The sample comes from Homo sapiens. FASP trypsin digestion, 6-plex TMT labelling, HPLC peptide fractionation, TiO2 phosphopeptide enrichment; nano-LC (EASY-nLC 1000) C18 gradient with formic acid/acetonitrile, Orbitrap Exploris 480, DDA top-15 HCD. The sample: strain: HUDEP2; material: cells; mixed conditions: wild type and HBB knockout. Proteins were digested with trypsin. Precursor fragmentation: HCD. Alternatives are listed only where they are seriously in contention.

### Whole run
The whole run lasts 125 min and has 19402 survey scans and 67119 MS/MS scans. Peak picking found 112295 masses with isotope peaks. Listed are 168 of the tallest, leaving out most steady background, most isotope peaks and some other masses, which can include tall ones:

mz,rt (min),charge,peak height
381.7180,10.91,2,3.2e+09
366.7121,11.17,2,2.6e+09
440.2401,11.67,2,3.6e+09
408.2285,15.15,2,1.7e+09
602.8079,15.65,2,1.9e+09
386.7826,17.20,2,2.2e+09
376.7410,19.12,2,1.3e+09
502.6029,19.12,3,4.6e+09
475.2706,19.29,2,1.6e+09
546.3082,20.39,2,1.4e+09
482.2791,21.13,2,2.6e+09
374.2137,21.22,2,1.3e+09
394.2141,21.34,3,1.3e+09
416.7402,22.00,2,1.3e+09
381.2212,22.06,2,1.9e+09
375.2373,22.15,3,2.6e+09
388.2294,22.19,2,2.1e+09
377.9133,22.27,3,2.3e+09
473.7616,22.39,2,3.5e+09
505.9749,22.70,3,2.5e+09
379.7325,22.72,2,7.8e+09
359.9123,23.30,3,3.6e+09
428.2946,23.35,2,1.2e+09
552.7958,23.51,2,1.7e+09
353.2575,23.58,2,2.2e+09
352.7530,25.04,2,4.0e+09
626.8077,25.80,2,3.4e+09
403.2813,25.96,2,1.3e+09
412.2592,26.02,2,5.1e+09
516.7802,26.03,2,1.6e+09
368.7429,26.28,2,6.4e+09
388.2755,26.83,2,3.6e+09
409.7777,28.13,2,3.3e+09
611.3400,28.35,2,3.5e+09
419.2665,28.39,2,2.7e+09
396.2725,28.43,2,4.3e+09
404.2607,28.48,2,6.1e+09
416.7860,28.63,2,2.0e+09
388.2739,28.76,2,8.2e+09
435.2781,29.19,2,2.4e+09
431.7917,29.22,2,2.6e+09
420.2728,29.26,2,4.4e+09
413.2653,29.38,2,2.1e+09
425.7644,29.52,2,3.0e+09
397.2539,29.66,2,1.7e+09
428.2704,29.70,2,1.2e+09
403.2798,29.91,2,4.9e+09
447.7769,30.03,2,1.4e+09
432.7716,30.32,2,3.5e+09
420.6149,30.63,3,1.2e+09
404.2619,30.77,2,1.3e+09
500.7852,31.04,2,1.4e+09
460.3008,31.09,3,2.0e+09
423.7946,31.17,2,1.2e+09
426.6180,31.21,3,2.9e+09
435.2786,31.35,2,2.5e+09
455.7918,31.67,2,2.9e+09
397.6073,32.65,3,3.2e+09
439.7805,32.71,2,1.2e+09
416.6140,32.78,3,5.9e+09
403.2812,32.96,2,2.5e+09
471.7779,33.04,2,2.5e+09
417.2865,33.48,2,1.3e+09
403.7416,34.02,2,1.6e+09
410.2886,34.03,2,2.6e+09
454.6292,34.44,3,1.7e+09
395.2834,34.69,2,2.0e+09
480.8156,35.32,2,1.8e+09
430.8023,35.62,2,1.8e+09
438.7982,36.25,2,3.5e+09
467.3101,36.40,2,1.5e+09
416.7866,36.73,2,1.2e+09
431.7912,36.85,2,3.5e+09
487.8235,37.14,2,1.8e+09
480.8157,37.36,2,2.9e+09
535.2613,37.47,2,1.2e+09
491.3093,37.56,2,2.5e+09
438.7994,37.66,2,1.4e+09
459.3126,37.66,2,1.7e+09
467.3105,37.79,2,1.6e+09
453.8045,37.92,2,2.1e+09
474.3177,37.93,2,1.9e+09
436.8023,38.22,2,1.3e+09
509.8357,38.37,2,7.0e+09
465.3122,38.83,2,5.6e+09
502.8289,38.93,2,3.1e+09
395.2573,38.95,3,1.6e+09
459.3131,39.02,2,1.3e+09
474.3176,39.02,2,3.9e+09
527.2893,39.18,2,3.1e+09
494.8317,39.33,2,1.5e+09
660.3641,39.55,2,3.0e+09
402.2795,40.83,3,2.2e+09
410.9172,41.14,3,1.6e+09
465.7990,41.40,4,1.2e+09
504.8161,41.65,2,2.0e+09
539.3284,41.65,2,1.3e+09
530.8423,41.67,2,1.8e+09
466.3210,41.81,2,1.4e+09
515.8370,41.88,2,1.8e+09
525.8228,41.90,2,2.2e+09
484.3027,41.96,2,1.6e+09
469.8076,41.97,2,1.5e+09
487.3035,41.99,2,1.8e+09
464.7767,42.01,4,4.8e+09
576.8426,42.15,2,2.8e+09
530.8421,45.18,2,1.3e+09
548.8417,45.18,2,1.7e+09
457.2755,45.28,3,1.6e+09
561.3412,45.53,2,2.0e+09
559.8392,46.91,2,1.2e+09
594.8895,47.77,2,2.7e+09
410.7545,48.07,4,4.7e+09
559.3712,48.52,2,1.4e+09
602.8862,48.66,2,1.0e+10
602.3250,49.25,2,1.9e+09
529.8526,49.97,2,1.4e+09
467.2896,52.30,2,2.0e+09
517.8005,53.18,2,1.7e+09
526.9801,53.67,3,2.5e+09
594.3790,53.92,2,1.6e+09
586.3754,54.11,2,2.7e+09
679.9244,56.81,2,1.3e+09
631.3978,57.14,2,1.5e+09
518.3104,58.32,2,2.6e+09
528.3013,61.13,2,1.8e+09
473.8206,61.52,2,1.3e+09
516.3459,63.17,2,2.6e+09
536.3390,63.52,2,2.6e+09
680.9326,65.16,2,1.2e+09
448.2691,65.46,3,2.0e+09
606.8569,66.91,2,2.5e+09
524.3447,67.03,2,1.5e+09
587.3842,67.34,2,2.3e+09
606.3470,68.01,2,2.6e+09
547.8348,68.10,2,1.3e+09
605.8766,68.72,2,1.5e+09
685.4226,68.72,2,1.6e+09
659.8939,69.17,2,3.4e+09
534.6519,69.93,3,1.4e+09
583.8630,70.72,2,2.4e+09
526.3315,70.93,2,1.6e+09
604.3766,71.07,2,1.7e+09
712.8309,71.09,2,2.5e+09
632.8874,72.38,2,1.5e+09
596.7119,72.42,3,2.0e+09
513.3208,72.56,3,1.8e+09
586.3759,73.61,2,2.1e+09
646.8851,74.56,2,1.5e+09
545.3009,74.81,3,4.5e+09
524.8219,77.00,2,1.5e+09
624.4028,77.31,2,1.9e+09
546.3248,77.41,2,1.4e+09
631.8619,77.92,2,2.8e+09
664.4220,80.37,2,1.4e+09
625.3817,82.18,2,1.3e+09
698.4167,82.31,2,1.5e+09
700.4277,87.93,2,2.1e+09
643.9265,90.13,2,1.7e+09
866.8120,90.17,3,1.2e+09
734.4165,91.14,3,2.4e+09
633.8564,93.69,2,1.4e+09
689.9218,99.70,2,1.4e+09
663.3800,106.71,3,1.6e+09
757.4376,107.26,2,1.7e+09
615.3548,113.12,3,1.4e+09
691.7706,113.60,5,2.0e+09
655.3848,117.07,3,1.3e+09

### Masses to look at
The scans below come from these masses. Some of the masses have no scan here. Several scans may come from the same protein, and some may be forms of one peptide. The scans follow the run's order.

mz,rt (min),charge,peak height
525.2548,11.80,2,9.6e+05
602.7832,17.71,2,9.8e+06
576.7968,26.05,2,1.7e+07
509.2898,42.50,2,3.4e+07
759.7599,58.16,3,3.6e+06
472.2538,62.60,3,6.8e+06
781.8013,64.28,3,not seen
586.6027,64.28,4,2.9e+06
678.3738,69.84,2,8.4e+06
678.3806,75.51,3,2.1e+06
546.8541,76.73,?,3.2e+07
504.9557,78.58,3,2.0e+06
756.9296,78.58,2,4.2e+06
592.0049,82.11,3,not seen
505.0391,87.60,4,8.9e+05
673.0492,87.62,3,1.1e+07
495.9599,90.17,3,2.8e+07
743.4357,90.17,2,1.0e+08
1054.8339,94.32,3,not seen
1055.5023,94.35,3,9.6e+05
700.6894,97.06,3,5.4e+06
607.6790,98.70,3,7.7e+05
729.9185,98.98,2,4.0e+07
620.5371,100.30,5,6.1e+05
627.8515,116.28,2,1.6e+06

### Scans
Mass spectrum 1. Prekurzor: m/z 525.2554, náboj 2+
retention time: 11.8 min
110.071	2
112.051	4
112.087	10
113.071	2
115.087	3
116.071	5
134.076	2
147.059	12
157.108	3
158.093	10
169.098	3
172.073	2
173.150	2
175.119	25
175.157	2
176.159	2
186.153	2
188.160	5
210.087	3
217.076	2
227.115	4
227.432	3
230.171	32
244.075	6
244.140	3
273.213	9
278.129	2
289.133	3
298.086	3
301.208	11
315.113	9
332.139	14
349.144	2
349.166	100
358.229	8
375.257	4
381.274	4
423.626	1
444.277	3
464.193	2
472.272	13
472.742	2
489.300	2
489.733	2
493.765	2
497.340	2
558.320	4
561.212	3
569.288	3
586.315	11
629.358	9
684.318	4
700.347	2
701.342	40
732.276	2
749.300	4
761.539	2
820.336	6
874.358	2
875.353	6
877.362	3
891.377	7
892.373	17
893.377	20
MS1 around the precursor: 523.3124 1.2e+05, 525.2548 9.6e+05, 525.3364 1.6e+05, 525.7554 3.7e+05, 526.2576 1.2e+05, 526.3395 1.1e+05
Annotation:
349.166  y2
701.342  b5
230.171  whole tag
175.119  y1
332.139  y2-NH3
472.272  b3
586.315  b4
301.208  b1
112.087  imm. R-NH3
158.093  y1-NH3
273.213  a1
358.229  b2
684.318  b5-NH3
749.300  y6
558.320  a4
444.277  a3
569.288  b4-NH3
157.108  y1-H2O
561.212  y4-NH3
732.276  y6-NH3
464.193  y3
172.073  GN internal
Rank 1: [+229.1629]-AGNNDC[+71.0371]R
Posterior probability: 90%
From: Serine/arginine-rich splicing factor 1 (SRSF1, Q07955)

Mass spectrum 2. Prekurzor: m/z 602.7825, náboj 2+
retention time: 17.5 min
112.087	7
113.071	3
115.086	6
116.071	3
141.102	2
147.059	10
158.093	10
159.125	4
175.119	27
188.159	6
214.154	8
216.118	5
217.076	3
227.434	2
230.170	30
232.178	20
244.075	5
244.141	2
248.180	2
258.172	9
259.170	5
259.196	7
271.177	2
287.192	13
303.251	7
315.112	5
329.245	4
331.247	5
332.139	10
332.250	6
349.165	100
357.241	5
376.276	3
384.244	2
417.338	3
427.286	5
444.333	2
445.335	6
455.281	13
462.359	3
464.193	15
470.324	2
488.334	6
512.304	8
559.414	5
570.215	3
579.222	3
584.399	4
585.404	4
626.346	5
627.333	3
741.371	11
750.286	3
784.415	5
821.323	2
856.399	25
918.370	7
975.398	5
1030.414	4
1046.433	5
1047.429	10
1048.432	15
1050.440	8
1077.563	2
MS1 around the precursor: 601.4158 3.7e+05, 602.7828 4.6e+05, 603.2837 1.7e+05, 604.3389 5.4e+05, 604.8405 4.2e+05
Relative to scan 1, this peptide measures about 155.05 Da heavier. Shared peaks include that scan's y1, y2 and y3. Shifted by that mass: scan 1's b4 to 741.371 (b6 here), b5 to 856.399 (b7 here).
Annotation:
349.165  y2
230.170  whole tag
175.119  y1
856.399  b7
464.193  y3
287.192  b1
455.281  b3
741.371  b6
158.093  y1-NH3
332.139  y2-NH3
512.304  b4
112.087  imm. R-NH3
259.196  a1
918.370  y8
427.286  a3
626.346  b5
579.222  y4
570.215  PAGNN[+0.9840]D internal
750.286  y6
821.323  y7
384.244  b2
Rank 1: [+229.1629]-GPAGNN[+0.9840]DC[+71.0371]R
Posterior probability: 90%
From: Serine/arginine-rich splicing factor 1 (SRSF1, Q07955)

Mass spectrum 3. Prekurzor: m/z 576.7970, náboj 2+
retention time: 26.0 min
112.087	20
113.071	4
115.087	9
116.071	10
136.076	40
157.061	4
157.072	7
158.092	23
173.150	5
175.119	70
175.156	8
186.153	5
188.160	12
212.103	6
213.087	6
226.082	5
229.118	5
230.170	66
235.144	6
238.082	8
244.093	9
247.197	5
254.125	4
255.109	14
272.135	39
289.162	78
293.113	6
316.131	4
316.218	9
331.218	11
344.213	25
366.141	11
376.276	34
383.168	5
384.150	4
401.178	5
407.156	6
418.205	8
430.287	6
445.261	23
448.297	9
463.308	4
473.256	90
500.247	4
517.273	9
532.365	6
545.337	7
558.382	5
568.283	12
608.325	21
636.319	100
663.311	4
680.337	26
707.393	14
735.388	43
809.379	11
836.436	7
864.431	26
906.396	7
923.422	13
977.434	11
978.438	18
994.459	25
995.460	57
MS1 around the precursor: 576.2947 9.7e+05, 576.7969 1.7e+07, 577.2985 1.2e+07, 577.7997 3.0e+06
Annotation:
636.319  b3
473.256  b2
289.162  y2
175.119  y1
230.170  whole tag
735.388  b4
136.076  imm. Y
272.135  y2-NH3
864.431  b5
680.337  y5
344.213  b1
445.261  a2
158.092  y1-NH3
608.325  a3
112.087  imm. R-NH3
707.393  a4
568.283  precursor-NH3^2+
809.379  y6
316.218  a1
244.093  EN internal
517.273  y4
418.205  y3
836.436  a5
293.113  EY internal
229.118  VE internal
401.178  y3-NH3
226.082  EN-H2O internal
663.311  y5-NH3
500.247  y4-NH3
Rank 1: (+229.16)-NEYVENR
Posterior probability: 99%
From: COX assembly mitochondrial protein 2 homolog (CMC2, Q9NRP2)

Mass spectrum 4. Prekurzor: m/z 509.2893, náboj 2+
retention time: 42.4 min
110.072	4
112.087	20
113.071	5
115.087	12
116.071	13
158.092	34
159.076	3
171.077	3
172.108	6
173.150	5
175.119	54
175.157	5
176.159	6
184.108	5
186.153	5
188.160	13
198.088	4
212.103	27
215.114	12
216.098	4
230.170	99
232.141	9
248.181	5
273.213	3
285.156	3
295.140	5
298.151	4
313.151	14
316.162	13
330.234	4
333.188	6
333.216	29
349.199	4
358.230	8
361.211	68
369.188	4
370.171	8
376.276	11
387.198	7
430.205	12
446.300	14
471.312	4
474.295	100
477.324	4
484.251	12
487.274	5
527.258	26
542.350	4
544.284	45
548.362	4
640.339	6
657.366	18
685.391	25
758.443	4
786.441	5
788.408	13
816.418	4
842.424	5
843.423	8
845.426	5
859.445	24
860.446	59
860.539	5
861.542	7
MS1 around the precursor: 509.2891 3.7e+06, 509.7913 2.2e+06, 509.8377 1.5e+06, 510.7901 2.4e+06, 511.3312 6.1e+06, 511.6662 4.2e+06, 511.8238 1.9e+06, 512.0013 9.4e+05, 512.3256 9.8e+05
Annotation:
474.295  b2
230.170  whole tag
361.211  b1
175.119  y1
544.284  y5
158.092  y1-NH3
333.216  a1
212.103  PN internal
527.258  y5-NH3
685.391  b4
112.087  imm. R-NH3
657.366  y6
446.300  a2
313.151  PNT internal
316.162  y3-NH3
215.114  y2-NH3
430.205  y4-NH3
232.141  y2
370.171  PNTG internal
333.188  y3
640.339  y6-NH3
295.140  PNT-H2O internal
184.108  PN-CO internal
786.441  b5
216.098  NT internal
198.088  NT-H2O internal
758.443  a5
159.076  TG internal
Rank 1: (+229.16)-MLPNTGR
Posterior probability: 98%
From: Hydroxysteroid dehydrogenase-like protein 2 (HSDL2, Q6YN16)

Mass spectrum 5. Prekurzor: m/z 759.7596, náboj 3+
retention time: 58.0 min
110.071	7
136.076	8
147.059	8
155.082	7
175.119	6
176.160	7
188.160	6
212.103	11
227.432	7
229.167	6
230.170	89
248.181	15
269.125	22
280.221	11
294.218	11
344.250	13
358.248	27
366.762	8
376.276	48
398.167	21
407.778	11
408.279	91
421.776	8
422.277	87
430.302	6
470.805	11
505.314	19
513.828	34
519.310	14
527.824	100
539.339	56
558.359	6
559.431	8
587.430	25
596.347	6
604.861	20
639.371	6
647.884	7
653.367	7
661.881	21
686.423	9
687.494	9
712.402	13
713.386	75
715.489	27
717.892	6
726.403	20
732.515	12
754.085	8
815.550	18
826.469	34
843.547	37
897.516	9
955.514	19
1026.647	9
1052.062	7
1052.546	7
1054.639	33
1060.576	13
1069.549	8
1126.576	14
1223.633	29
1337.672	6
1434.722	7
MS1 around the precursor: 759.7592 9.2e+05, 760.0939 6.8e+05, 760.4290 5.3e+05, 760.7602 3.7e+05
Annotation:
527.824  b5^2+
230.170  whole tag
422.277  b3^2+
713.386  y3
539.339  y2
376.276  y1
843.547  b3
826.469  y4
1054.639  b5
1223.633  y8
358.248  b2^2+
715.489  b2
587.430  b1
269.125  NPG internal
661.881  b8^2+
398.167  PGNE internal
726.403  b9^2+
604.861  b7^2+
955.514  y5
815.550  a3
1126.576  y7
519.310  b5-NH3^2+
294.218  b1^2+
212.103  PN internal
470.805  b4^2+
687.494  a2
1026.647  a5
1069.549  y6
136.076  imm. Y
559.431  a1
754.085  precursor-NH3^3+
1434.722  y10
155.082  PG internal
653.367  b8-NH3^2+
596.347  b7-NH3^2+
717.892  b9-NH3^2+
1337.672  y9
Rank 1: [+229.1629]-K[+229.1629]QQPNPGNELC[+71.0371]YK[+229.1629]
Posterior probability: 90%
From: Tubulin--tyrosine ligase-like protein 12 (TTLL12, Q14166)

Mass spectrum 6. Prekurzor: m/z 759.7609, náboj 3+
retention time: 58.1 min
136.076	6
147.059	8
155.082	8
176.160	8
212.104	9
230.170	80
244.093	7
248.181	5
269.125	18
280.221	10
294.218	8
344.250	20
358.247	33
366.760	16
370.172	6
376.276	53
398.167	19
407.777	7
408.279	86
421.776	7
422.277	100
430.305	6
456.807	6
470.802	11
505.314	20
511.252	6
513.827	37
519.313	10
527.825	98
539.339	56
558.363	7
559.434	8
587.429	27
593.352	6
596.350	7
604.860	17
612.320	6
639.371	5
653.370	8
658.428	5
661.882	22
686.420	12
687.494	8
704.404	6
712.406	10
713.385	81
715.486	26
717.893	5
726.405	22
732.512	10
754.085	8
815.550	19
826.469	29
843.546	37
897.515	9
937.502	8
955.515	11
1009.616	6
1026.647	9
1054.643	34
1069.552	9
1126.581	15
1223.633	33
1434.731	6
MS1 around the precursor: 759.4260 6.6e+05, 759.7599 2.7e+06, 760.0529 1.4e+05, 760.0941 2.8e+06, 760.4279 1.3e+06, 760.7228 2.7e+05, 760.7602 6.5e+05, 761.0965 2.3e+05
Same precursor as scan 5 and at about the same time. Recurring here: scan 5's y2, y3, y4, y5, y6, y7, y8 and y10.
Annotation:
422.277  b3^2+
527.825  b5^2+
713.385  y3
230.170  whole tag
539.339  y2
376.276  y1
843.546  b3
1054.643  b5
358.247  b2^2+
1223.633  y8
826.469  y4
587.429  b1
715.486  b2
726.405  b9^2+
661.882  b8^2+
398.167  PGNE internal
815.550  a3
269.125  NPG internal
604.860  b7^2+
1126.581  y7
470.802  b4^2+
955.515  y5
519.313  b5-NH3^2+
1069.552  y6
212.104  PN internal
1026.647  a5
653.370  b8-NH3^2+
937.502  y5-H2O
294.218  b1^2+
155.082  PG internal
687.494  a2
754.085  precursor-NH3^3+
559.434  a1
596.350  b7-NH3^2+
244.093  NE internal
1434.731  y10
612.320  y8^2+
511.252  PGNEL internal
136.076  imm. Y
717.893  b9-NH3^2+
Rank 1: [+229.1629]-K[+229.1629]QQPNPGNELC[+71.0371]YK[+229.1629]
Posterior probability: 90%
From: Tubulin--tyrosine ligase-like protein 12 (TTLL12, Q14166)

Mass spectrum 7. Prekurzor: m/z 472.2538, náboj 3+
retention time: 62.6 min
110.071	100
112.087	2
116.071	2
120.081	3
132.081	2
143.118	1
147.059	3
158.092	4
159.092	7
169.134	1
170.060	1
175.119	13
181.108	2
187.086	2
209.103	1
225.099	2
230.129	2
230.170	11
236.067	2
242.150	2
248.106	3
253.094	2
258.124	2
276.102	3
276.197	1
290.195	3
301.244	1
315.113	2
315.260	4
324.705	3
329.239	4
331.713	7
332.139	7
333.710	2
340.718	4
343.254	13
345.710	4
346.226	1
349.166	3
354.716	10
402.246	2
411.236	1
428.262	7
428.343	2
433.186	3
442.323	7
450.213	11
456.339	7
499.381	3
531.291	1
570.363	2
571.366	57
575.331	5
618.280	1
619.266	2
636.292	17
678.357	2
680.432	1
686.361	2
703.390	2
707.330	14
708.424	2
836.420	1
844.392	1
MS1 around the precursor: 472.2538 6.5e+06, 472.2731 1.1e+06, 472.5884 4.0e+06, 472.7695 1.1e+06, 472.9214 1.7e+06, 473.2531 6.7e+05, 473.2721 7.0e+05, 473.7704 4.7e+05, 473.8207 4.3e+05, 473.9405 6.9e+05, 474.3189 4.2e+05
Annotation:
110.071  imm. H
571.366  b3
636.292  y4
707.330  y5
175.119  y1
343.254  b1
450.213  y3
230.170  whole tag
354.716  b4^2+
456.339  b2
159.092  imm. W
332.139  y2-NH3
315.260  a1
158.092  y1-NH3
345.710  b4-H2O^2+
349.166  y2
276.102  TC[+71.0371] internal
248.106  TC[+71.0371]-CO internal
433.186  y3-NH3
708.424  b4
112.087  imm. R-NH3
258.124  AW internal
428.343  a2
225.099  DH-CO internal
230.129  AW-CO internal
619.266  y4-NH3
253.094  DH internal
181.108  HA-CO internal
209.103  HA internal
680.432  a4
844.392  y6
618.280  y4-H2O
Rank 1: [+229.1629]-LIDHAWTC[+71.0371]R
Posterior probability: 90%
From: Tubulin--tyrosine ligase-like protein 12 (TTLL12, Q14166)

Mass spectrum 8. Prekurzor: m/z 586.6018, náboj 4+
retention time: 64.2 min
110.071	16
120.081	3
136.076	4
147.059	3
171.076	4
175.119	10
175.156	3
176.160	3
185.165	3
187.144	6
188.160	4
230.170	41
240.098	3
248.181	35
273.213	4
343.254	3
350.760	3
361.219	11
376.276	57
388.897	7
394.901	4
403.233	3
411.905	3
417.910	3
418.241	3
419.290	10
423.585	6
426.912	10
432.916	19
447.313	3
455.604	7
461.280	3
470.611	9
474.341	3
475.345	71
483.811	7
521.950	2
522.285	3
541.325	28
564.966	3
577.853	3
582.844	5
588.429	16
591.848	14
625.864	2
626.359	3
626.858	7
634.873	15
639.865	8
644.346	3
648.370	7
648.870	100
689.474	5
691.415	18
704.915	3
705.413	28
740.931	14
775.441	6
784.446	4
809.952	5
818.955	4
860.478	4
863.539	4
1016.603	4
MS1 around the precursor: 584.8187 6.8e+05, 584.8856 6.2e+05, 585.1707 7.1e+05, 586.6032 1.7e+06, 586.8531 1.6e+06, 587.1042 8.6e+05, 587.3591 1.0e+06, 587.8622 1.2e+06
Annotation:
648.870  b7^2+
475.345  y2
376.276  y1
230.170  whole tag
705.413  b8^2+
541.325  b5^2+
432.916  b7^3+
588.429  y3
110.071  imm. H
591.848  b6^2+
740.931  b9^2+
361.219  b5^3+
419.290  b3^2+
470.611  b8^3+
639.865  b7-H2O^2+
483.811  b4^2+
775.441  b10-H2O^2+
689.474  y4
582.844  b6-H2O^2+
394.901  b6^3+
863.539  y6
784.446  b10^2+
818.955  b11-H2O^2+
350.760  b2^2+
343.254  b1
Rank 1: (+229.16)-LK(+229.16)HEDTNLASSTIVK(+229.16)
Posterior probability: 99%
From: Beta-arrestin-2 (ARRB2, P32121)

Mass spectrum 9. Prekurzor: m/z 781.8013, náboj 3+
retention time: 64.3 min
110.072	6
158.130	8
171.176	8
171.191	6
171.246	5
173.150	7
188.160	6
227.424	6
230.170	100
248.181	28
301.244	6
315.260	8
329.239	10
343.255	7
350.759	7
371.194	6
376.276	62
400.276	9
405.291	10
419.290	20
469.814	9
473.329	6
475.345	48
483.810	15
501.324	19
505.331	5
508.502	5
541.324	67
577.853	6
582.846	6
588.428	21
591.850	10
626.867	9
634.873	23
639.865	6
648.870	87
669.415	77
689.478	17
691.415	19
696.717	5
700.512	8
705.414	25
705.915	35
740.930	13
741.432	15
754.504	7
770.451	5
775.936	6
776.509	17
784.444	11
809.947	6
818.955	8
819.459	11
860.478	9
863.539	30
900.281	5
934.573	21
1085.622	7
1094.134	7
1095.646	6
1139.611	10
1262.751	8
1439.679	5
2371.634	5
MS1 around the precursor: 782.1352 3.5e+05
The same neutral mass as scan 8, at another charge and at about the same time. Recurring here: scan 8's b8^2+, b9^2+, b10^2+, y1, y2, y3, y4 and y6.
Annotation:
230.170  whole tag
648.870  b7^2+
541.324  b5^2+
376.276  y1
475.345  y2
705.915  b8^2+ M+1
863.539  y6
705.414  b8^2+
934.573  y7
588.428  y3
419.290  b3^2+
776.509  y5
689.478  y4
741.432  b9^2+ M+1
483.810  b4^2+
740.930  b9^2+
784.444  b10^2+
819.459  b11-H2O^2+ M+1
591.850  b6^2+
315.260  a1
700.512  b2
1262.751  y10
818.955  b11-H2O^2+
343.255  b1
350.759  b2^2+
110.072  imm. H
639.865  b7-H2O^2+
582.846  b6-H2O^2+
775.936  b10-NH3^2+
Rank 1: (+229.16)-LK(+229.16)HEDTNLASSTIVK(+229.16)
Posterior probability: 99%
From: Beta-arrestin-2 (ARRB2, P32121)

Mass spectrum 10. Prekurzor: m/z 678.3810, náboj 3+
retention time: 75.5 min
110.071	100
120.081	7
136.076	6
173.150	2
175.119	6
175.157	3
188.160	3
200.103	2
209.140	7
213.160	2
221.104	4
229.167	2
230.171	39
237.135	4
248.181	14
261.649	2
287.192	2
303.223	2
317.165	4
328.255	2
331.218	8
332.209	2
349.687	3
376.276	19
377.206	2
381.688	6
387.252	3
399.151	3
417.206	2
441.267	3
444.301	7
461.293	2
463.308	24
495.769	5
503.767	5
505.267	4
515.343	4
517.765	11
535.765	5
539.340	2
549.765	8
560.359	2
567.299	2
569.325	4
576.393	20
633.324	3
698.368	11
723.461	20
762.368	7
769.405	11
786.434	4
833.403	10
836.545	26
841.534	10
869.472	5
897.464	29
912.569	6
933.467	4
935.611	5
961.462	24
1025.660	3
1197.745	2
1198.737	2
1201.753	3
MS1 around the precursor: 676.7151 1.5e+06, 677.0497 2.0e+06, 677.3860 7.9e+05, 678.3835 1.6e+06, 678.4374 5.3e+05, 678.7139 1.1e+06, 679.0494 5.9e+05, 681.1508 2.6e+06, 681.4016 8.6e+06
Annotation:
110.071  imm. H
230.171  whole tag
897.464  b6-CH4SO
836.545  y5
961.462  b6
463.308  y2
723.461  y4
576.393  y3
376.276  y1
769.405  b5-CH4SO
698.368  b4-CH4SO
833.403  b5
549.765  b7^2+
762.368  b4
209.140  HV-CO internal
120.081  imm. F
935.611  y6
237.135  HV internal
505.267  b2
569.325  b3-CH4SO
933.467  a6
441.267  b2-CH4SO
633.324  b3
200.103  AQ internal
377.206  b1
213.160  VL internal
Rank 1: (+229.16)-M(+15.99)QQEAQHVLFLSK(+229.16)
Posterior probability: 99%
From: Coiled-coil domain-containing protein 137 (CCDC137, Q6PK04)

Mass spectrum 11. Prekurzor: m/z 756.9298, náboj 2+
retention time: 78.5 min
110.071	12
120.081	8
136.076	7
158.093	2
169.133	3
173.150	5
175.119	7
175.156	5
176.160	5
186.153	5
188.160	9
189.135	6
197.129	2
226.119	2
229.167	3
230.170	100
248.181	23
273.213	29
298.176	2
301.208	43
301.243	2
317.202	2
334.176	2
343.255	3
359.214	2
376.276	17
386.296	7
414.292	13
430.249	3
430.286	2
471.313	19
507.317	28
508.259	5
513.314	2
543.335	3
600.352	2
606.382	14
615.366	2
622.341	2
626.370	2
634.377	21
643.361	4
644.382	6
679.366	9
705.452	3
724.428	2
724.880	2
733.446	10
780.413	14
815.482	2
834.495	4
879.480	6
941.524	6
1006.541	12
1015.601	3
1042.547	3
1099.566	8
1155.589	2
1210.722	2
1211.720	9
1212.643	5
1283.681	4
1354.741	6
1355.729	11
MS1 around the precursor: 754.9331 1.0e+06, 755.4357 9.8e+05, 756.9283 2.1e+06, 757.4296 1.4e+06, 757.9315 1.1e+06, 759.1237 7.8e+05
Annotation:
230.170  whole tag
301.208  b1
273.213  a1
507.317  y2
634.377  b4
471.313  b3
376.276  y1
780.413  y5
606.382  a4
414.292  b2
1006.541  b8
733.446  b5
679.366  y4
1099.566  y8
136.076  imm. Y
386.296  a2
879.480  y6
1212.643  y9
834.495  b6
705.452  a5
1042.547  y7
622.341  y3
334.176  LGY internal
Rank 1: (+229.16)-ALGYVTGDMK(+229.16)
Posterior probability: 99%
From: Urea transporter 1 (SLC14A1, Q13336)

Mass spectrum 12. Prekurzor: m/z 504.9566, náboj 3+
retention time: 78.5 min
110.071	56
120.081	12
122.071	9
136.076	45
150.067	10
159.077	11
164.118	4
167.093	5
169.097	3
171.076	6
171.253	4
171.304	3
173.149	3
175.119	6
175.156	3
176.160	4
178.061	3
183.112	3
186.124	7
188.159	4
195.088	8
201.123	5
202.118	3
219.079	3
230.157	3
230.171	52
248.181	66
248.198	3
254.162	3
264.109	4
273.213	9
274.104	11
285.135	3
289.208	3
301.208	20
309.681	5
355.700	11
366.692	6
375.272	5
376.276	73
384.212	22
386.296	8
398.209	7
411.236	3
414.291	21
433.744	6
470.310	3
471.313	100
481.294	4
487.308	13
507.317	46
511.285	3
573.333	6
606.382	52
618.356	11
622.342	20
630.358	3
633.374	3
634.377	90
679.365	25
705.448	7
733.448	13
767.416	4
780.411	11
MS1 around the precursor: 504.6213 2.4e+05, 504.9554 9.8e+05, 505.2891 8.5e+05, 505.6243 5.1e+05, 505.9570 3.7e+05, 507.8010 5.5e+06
The same neutral mass as scan 11, at another charge and at about the same time. Shared peaks include scan 11's b3, b4, b5, y1, y2, y3, y4 and y5.
Annotation:
471.313  b3
634.377  b4
376.276  y1
606.382  a4
230.171  whole tag
507.317  y2
136.076  imm. Y
679.365  y4
414.291  b2
301.208  b1
622.342  y3
733.448  b5
159.077  TG internal
780.411  y5
274.104  TGD internal
273.213  a1
386.296  a2
705.448  a5
201.123  VT internal
254.162  y2^2+
183.112  VT-H2O internal
Rank 1: (+229.16)-ALGYVTGDMK(+229.16)
Posterior probability: 99%
From: Urea transporter 1 (SLC14A1, Q13336)

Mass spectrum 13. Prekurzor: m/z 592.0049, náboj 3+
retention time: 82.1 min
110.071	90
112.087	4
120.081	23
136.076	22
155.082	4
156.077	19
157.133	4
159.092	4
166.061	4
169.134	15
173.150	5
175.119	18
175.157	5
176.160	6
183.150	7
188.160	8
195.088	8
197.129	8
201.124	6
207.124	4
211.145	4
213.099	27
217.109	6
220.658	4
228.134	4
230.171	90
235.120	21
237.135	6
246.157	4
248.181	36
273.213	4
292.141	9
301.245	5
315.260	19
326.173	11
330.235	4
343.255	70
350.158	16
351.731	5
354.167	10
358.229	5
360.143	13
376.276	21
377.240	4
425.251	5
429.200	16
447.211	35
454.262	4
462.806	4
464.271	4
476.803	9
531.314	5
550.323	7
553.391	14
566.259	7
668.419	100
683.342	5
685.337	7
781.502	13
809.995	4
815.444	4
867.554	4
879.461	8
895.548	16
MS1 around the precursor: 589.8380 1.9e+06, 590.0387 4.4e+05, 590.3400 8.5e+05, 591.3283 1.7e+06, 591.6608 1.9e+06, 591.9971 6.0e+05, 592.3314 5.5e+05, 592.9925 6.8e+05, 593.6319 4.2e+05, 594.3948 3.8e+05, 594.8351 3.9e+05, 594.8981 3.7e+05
Annotation:
668.419  b4
110.071  imm. H
230.171  whole tag
343.255  b1
447.211  y4
213.099  y2
235.120  HP internal
315.260  a1
156.077  y1
895.548  b6
429.200  y4-H2O
350.158  y3
169.134  PV-CO internal
553.391  b3
781.502  b5
326.173  PLD internal
292.141  PHG internal
195.088  y2-H2O
879.461  y8
197.129  PV internal
183.150  PL-CO internal
237.135  VH internal
683.342  y6
211.145  PL internal
207.124  HP-CO internal
867.554  a6
228.134  IN internal
Rank 1: (+229.16)-LPLDINPVVHPHGH
Posterior probability: 99%
From: Tubulin--tyrosine ligase-like protein 12 (TTLL12, Q14166)

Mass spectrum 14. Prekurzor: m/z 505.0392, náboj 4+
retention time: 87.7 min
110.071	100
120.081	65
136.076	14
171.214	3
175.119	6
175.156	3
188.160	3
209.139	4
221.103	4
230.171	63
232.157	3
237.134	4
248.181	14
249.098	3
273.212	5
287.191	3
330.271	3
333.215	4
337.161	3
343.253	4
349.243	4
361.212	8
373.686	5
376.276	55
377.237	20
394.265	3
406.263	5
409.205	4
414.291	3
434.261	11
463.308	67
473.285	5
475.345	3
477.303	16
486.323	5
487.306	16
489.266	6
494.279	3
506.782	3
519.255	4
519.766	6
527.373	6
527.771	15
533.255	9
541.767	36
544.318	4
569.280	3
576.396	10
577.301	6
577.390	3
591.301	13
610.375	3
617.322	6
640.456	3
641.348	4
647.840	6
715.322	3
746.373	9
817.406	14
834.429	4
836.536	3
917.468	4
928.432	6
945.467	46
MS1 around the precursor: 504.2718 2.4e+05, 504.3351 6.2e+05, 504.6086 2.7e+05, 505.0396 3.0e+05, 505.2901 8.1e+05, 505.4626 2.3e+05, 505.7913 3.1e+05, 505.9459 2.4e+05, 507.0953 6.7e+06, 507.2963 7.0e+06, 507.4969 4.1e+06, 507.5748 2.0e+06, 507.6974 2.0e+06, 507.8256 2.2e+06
Relative to scan 10, the neutral mass is about 15.99 Da lighter. Shared peaks include scan 10's y1, y2, y3 and y5. Shifted by that mass: that scan's b1 to 361.212, b2 to 489.266, b3 to 617.322, b4 to 746.373, b5 to 817.406.
Annotation:
110.071  imm. H
463.308  y2
120.081  imm. F
230.171  whole tag
376.276  y1
945.467  b6
541.767  b7^2+
817.406  b5
591.301  b8^2+
576.396  y3
533.255  b7-NH3^2+
746.373  b4
361.212  b1
489.266  b2
617.322  b3
647.840  b9^2+
928.432  b6-NH3
237.134  HV internal
209.139  HV-CO internal
917.468  a6
333.215  a1
337.161  AQH internal
836.536  y5
232.157  y2^2+
Rank 1: (+229.16)-MQQEAQHVLFLSK(+229.16)
Posterior probability: 99%
From: Coiled-coil domain-containing protein 137 (CCDC137, Q6PK04)
Probably co-isolated: (+229.16)-LAILDSQAGQIR/3 at m/z 505.30, with y1 175.119, b2 414.291, y4 473.285, b3 527.373, y5 544.318, b4 640.456

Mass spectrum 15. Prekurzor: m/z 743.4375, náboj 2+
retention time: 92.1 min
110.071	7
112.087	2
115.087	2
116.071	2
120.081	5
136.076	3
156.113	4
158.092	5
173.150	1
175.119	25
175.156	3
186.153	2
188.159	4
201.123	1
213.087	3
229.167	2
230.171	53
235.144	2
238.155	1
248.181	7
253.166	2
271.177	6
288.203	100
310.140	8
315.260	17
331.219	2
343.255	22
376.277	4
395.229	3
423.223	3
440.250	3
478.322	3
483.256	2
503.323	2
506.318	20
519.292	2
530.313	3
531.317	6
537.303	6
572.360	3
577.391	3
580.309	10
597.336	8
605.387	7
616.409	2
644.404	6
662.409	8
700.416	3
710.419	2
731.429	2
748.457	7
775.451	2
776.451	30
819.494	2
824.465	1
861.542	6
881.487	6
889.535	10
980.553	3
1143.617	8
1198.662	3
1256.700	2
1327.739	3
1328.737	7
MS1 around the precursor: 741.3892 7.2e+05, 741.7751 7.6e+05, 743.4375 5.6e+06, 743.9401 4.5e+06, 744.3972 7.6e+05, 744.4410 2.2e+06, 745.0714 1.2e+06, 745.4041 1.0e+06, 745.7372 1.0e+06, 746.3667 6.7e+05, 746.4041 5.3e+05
Annotation:
288.203  y2
230.171  whole tag
776.451  b5
175.119  y1
343.255  b1
506.318  b2
315.260  a1
889.535  b6
580.309  y5-NH3
597.336  y5
662.409  b4
310.140  PPD internal
1143.617  y10
605.387  b3
748.457  a5
644.404  b4-H2O
271.177  y2-NH3
881.487  y8
861.542  a6
158.092  y1-NH3
980.553  y9
577.391  a3
1198.662  b9
213.087  PD internal
423.223  LPPD internal
478.322  a2
136.076  imm. Y
112.087  imm. R-NH3
710.419  y6
483.256  y4-NH3
824.465  y7
Rank 1: (+229.16)-IYVGNLPPDIR
Posterior probability: 99%
From: Serine/arginine-rich splicing factor 1 (SRSF1, Q07955)

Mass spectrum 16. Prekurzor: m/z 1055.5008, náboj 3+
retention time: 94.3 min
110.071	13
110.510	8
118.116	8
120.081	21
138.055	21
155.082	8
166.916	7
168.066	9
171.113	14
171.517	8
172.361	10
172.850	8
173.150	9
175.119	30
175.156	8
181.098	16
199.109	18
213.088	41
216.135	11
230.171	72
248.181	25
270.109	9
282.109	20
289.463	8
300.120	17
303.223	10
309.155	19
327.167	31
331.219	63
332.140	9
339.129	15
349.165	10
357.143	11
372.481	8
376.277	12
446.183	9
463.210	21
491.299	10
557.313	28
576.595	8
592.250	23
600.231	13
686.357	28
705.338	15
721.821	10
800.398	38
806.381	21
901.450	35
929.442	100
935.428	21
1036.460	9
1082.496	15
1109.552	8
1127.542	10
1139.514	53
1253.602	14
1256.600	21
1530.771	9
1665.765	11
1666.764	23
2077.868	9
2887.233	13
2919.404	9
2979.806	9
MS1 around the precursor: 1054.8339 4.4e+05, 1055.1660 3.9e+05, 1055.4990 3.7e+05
Annotation:
929.442  b6
230.171  whole tag
331.219  b1
1139.514  y9
213.088  PD internal
800.398  b5
901.450  a6
327.167  PTQ internal
175.119  y1
557.313  b3
686.357  b4
1666.764  y15 M+1
592.250  y4
806.381  y6
120.081  imm. F
935.428  y7
463.210  y3
282.109  PDS-H2O internal
309.155  PTQ-H2O internal
199.109  PT internal
300.120  PDS internal
181.098  PT-H2O internal
1082.496  y8
705.338  y5
171.113  LG internal
1665.765  y15
357.143  GPDS internal
349.165  y2
1127.542  b8
303.223  a1
270.109  GPD internal
332.140  y2-NH3
446.183  y3-NH3
155.082  GP internal
Rank 1: [+229.1629]-TPEENEPTQLEGGPDSLGFETLENC[+71.0371]R via the M+2 peak
Posterior probability: 85%
Runners-up: another sequence or form 15%
From: N-acetylglucosamine-1-phosphotransferase subunit gamma (GNPTG, Q9UJJ9)

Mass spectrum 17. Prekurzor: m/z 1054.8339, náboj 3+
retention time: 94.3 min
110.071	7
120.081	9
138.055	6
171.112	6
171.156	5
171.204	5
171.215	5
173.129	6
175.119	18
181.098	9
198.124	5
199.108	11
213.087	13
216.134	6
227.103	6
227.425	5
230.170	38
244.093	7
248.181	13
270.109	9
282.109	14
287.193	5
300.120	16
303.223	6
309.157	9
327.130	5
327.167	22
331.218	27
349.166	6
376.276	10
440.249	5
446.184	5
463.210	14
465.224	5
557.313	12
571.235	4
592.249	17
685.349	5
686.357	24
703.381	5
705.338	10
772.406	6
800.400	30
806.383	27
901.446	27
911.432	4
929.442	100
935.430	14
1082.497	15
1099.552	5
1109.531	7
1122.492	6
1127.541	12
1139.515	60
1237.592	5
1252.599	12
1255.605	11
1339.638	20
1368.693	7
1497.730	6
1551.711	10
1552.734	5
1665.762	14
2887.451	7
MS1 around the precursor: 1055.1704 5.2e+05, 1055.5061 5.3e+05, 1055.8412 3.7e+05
Annotation:
929.442  b6
1139.515  y9
230.170  whole tag
800.400  b5
806.383  y6
331.218  b1
901.446  a6
686.357  b4
327.167  PTQ internal
1339.638  y11
175.119  y1
592.249  y4
300.120  PDS internal
1082.497  y8
282.109  PDS-H2O internal
935.430  y7
1665.762  y15
463.210  y3
213.087  PD internal
557.313  b3
1252.599  y10
1127.541  b8
1255.605  b9
199.108  PT internal
1551.711  y13
705.338  y5
181.098  PT-H2O internal
120.081  imm. F
309.157  PTQ-H2O internal
270.109  GPD internal
1109.531  b8-H2O
244.093  EN internal
1368.693  b10
349.166  y2
303.223  a1
772.406  a5
227.103  PE internal
1122.492  y9-NH3
1497.730  b11
171.112  LG internal
446.184  y3-NH3
1099.552  a8
1237.592  b9-H2O
440.249  PTQL internal
327.130  GGPD internal
911.432  b6-H2O
Rank 1: [+229.1629]-TPEENEPTQLEGGPDSLGFETLENC[+71.0371]R
Posterior probability: 90%
From: N-acetylglucosamine-1-phosphotransferase subunit gamma (GNPTG, Q9UJJ9)

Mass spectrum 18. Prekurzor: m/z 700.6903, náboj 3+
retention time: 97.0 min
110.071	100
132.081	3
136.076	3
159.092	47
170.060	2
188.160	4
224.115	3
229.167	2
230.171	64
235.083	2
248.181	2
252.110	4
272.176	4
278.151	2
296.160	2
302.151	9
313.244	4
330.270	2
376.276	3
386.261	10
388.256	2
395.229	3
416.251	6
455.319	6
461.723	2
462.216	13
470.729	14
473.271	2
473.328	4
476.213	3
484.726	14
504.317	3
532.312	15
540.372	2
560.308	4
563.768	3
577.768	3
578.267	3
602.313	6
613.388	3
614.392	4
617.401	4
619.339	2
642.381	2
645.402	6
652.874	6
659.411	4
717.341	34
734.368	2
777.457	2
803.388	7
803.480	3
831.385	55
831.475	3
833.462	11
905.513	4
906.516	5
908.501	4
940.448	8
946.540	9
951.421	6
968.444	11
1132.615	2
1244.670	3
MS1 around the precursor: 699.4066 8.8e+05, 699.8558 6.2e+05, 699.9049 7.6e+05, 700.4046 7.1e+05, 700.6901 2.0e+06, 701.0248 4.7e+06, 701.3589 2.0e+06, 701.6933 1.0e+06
Annotation:
110.071  imm. H
230.171  whole tag
831.385  b5
159.092  imm. W
717.341  b4
532.312  C[+71.0371]K[+229.1629] internal
484.726  b6^2+
968.444  b6
833.462  y4
302.151  y2
946.540  y5
940.448  a6
803.388  a5
455.319  K[+229.1629]P internal
951.421  b6-NH3
416.251  b1
602.313  b3
252.110  NH internal
659.411  y3
476.213  b6-NH3^2+
831.475  WIC[+71.0371]K[+229.1629] internal
504.317  C[+71.0371]K[+229.1629]-CO internal
224.115  NH-CO internal
578.267  b7^2+ M+1
577.768  b7^2+
388.256  a1
642.381  y3-NH3
1132.615  y6
473.271  b2
Rank 1: [+229.1629]-WGEDNHWIC[+71.0371]K[+229.1629]PW
Posterior probability: 90%
From: Tubulin--tyrosine ligase-like protein 12 (TTLL12, Q14166)

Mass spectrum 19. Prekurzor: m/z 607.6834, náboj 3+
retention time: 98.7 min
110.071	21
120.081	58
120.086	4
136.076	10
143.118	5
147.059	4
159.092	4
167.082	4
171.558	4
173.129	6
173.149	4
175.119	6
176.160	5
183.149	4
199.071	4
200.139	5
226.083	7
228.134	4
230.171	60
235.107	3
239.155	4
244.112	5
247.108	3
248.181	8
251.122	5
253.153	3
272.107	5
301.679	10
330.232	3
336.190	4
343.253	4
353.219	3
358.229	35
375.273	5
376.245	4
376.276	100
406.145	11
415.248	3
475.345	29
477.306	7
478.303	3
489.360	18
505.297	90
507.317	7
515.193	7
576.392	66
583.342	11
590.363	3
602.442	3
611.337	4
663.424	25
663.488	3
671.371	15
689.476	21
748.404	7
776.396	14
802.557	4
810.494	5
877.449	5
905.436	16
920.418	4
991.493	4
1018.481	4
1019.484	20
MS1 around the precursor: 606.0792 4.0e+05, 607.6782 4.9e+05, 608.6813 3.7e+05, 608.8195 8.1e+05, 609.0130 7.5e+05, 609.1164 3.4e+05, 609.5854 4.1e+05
Annotation:
376.276  y1
505.297  b2
576.392  y3
230.171  whole tag
120.081  imm. F
358.229  b1
475.345  y2
689.476  y4
1019.484  b6
905.436  b5
776.396  b4
748.404  a4
515.193  PC[+71.0371]EN internal
477.306  a2
244.112  PC[+71.0371]-CO internal
272.107  PC[+71.0371] internal
877.449  a5
200.139  NL-CO internal
228.134  NL internal
802.557  y5
991.493  a6
330.232  a1
Rank 1: [+229.1629]-QFPC[+71.0371]ENLLTVK[+229.1629]
Posterior probability: 90%
From: Tubulin--tyrosine ligase-like protein 12 (TTLL12, Q14166)

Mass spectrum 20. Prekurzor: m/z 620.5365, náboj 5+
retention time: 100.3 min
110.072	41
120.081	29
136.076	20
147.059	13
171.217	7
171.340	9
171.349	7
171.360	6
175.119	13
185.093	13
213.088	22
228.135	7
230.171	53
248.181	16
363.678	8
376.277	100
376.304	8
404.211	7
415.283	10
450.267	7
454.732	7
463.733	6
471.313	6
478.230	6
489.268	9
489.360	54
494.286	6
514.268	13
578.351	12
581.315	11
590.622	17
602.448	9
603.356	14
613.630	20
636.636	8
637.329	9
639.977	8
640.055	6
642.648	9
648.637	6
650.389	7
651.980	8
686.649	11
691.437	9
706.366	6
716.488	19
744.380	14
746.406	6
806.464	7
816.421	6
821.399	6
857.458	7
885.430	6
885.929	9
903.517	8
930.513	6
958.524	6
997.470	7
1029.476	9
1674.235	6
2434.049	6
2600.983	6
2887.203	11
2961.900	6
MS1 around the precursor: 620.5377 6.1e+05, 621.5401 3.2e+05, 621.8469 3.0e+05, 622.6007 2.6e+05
Annotation:
376.277  y1
489.360  y2
230.171  whole tag
110.072  imm. H
716.488  y4
590.622  b13^3+
514.268  b2
686.649  b15^3+
415.283  y5^2+
885.929  b13^2+ M+1
637.329  b9^2+
602.448  y3
1029.476  b15^2+
363.678  b4^2+
454.732  b6-H2O^2+
450.267  b2-CH4SO
885.430  b13^2+
463.733  b6^2+
648.637  b14^3+
Rank 1: [+229.1629]-M[+15.9949]HPDLSPHLHTEEC[+71.0371]NVLINLLK[+229.1629]
Posterior probability: 90%
From: COX assembly mitochondrial protein 2 homolog (CMC2, Q9NRP2)

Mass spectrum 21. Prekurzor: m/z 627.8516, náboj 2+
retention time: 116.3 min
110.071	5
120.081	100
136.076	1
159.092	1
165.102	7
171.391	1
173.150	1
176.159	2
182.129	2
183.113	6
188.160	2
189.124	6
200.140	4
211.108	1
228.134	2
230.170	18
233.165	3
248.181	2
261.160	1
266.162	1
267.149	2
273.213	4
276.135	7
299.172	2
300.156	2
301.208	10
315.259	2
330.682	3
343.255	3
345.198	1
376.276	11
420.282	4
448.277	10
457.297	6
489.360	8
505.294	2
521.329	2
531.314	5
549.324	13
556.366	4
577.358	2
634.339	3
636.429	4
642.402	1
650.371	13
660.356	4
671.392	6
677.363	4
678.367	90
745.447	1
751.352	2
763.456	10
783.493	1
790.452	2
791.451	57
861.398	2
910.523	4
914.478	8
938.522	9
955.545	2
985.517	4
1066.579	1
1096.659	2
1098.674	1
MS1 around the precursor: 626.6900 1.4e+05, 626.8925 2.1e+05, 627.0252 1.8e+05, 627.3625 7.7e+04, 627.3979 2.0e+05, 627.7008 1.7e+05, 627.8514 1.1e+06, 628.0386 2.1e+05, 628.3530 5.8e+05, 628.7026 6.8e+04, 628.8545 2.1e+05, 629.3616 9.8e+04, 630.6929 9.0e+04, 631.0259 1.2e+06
Annotation:
120.081  imm. F
678.367  b4
791.451  b5
230.170  whole tag
549.324  b3
650.371  a4
301.208  b1
763.456  a5
448.277  b2
938.522  b6
276.135  FQ internal
189.124  y2
531.314  b3-H2O
660.356  b4-H2O
910.523  a6
273.213  a1
200.140  QV-CO internal
420.282  a2
233.165  LF-CO internal
299.172  y3-H2O
521.329  a3
228.134  QV internal
300.156  y3-NH3
261.160  LF internal
1066.579  b7
Rank 1: (+229.16)-AFTELFQVA
Posterior probability: 99%
From: Tubulin--tyrosine ligase-like protein 12 (TTLL12, Q14166)

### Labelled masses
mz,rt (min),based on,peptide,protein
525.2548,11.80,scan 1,[+229.1629]-AGNNDC[+71.0371]R,SRSF1
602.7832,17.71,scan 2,[+229.1629]-GPAGNN[+0.9840]DC[+71.0371]R,SRSF1
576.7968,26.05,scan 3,(+229.16)-NEYVENR,CMC2
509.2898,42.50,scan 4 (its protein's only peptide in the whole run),(+229.16)-MLPNTGR,HSDL2 (rests on one peptide)
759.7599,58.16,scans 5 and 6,[+229.1629]-K[+229.1629]QQPNPGNELC[+71.0371]YK[+229.1629],TTLL12
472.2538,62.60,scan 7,[+229.1629]-LIDHAWTC[+71.0371]R,TTLL12
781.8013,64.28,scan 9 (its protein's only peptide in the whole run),(+229.16)-LK(+229.16)HEDTNLASSTIVK(+229.16),ARRB2 (rests on one peptide)
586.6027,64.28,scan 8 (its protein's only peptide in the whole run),(+229.16)-LK(+229.16)HEDTNLASSTIVK(+229.16),ARRB2 (rests on one peptide)
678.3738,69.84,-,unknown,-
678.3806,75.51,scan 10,(+229.16)-M(+15.99)QQEAQHVLFLSK(+229.16),CCDC137
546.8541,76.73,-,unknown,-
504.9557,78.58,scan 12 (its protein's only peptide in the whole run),(+229.16)-ALGYVTGDMK(+229.16),SLC14A1 (rests on one peptide)
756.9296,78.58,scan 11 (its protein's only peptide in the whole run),(+229.16)-ALGYVTGDMK(+229.16),SLC14A1 (rests on one peptide)
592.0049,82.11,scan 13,(+229.16)-LPLDINPVVHPHGH,TTLL12
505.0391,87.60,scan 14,(+229.16)-MQQEAQHVLFLSK(+229.16),CCDC137
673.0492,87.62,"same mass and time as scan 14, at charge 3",(+229.16)-MQQEAQHVLFLSK(+229.16),CCDC137
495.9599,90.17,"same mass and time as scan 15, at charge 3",(+229.16)-IYVGNLPPDIR,SRSF1
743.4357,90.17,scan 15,(+229.16)-IYVGNLPPDIR,SRSF1
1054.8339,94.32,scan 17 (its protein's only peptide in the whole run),[+229.1629]-TPEENEPTQLEGGPDSLGFETLENC[+71.0371]R,GNPTG (rests on one peptide)
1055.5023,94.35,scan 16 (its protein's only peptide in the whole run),[+229.1629]-TPEENEPTQLEGGPDSLGFETLENC[+71.0371]R via the M+2 peak,GNPTG (rests on one peptide)
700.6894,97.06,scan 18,[+229.1629]-WGEDNHWIC[+71.0371]K[+229.1629]PW,TTLL12
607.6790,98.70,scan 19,[+229.1629]-QFPC[+71.0371]ENLLTVK[+229.1629],TTLL12
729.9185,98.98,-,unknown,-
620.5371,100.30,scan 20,[+229.1629]-M[+15.9949]HPDLSPHLHTEEC[+71.0371]NVLINLLK[+229.1629],CMC2
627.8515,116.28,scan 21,(+229.16)-AFTELFQVA,TTLL12

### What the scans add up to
- Scans 1, 2 and 15: 3 peptides of Serine/arginine-rich splicing factor 1 (SRSF1, Q07955). These scans cover residues 9-28 of its 248 residues.
- Scans 3 and 20: 2 peptides of COX assembly mitochondrial protein 2 homolog (CMC2, Q9NRP2). These scans cover residues 1-22 and 50-56 of its 79 residues.
- Scans 5, 6, 7, 13, 18, 19 and 21: 6 peptides of Tubulin--tyrosine ligase-like protein 12 (TTLL12, Q14166). These scans cover residues 88-100, 119-127, 290-303, 358-368, 410-421 and 554-562 of its 644 residues.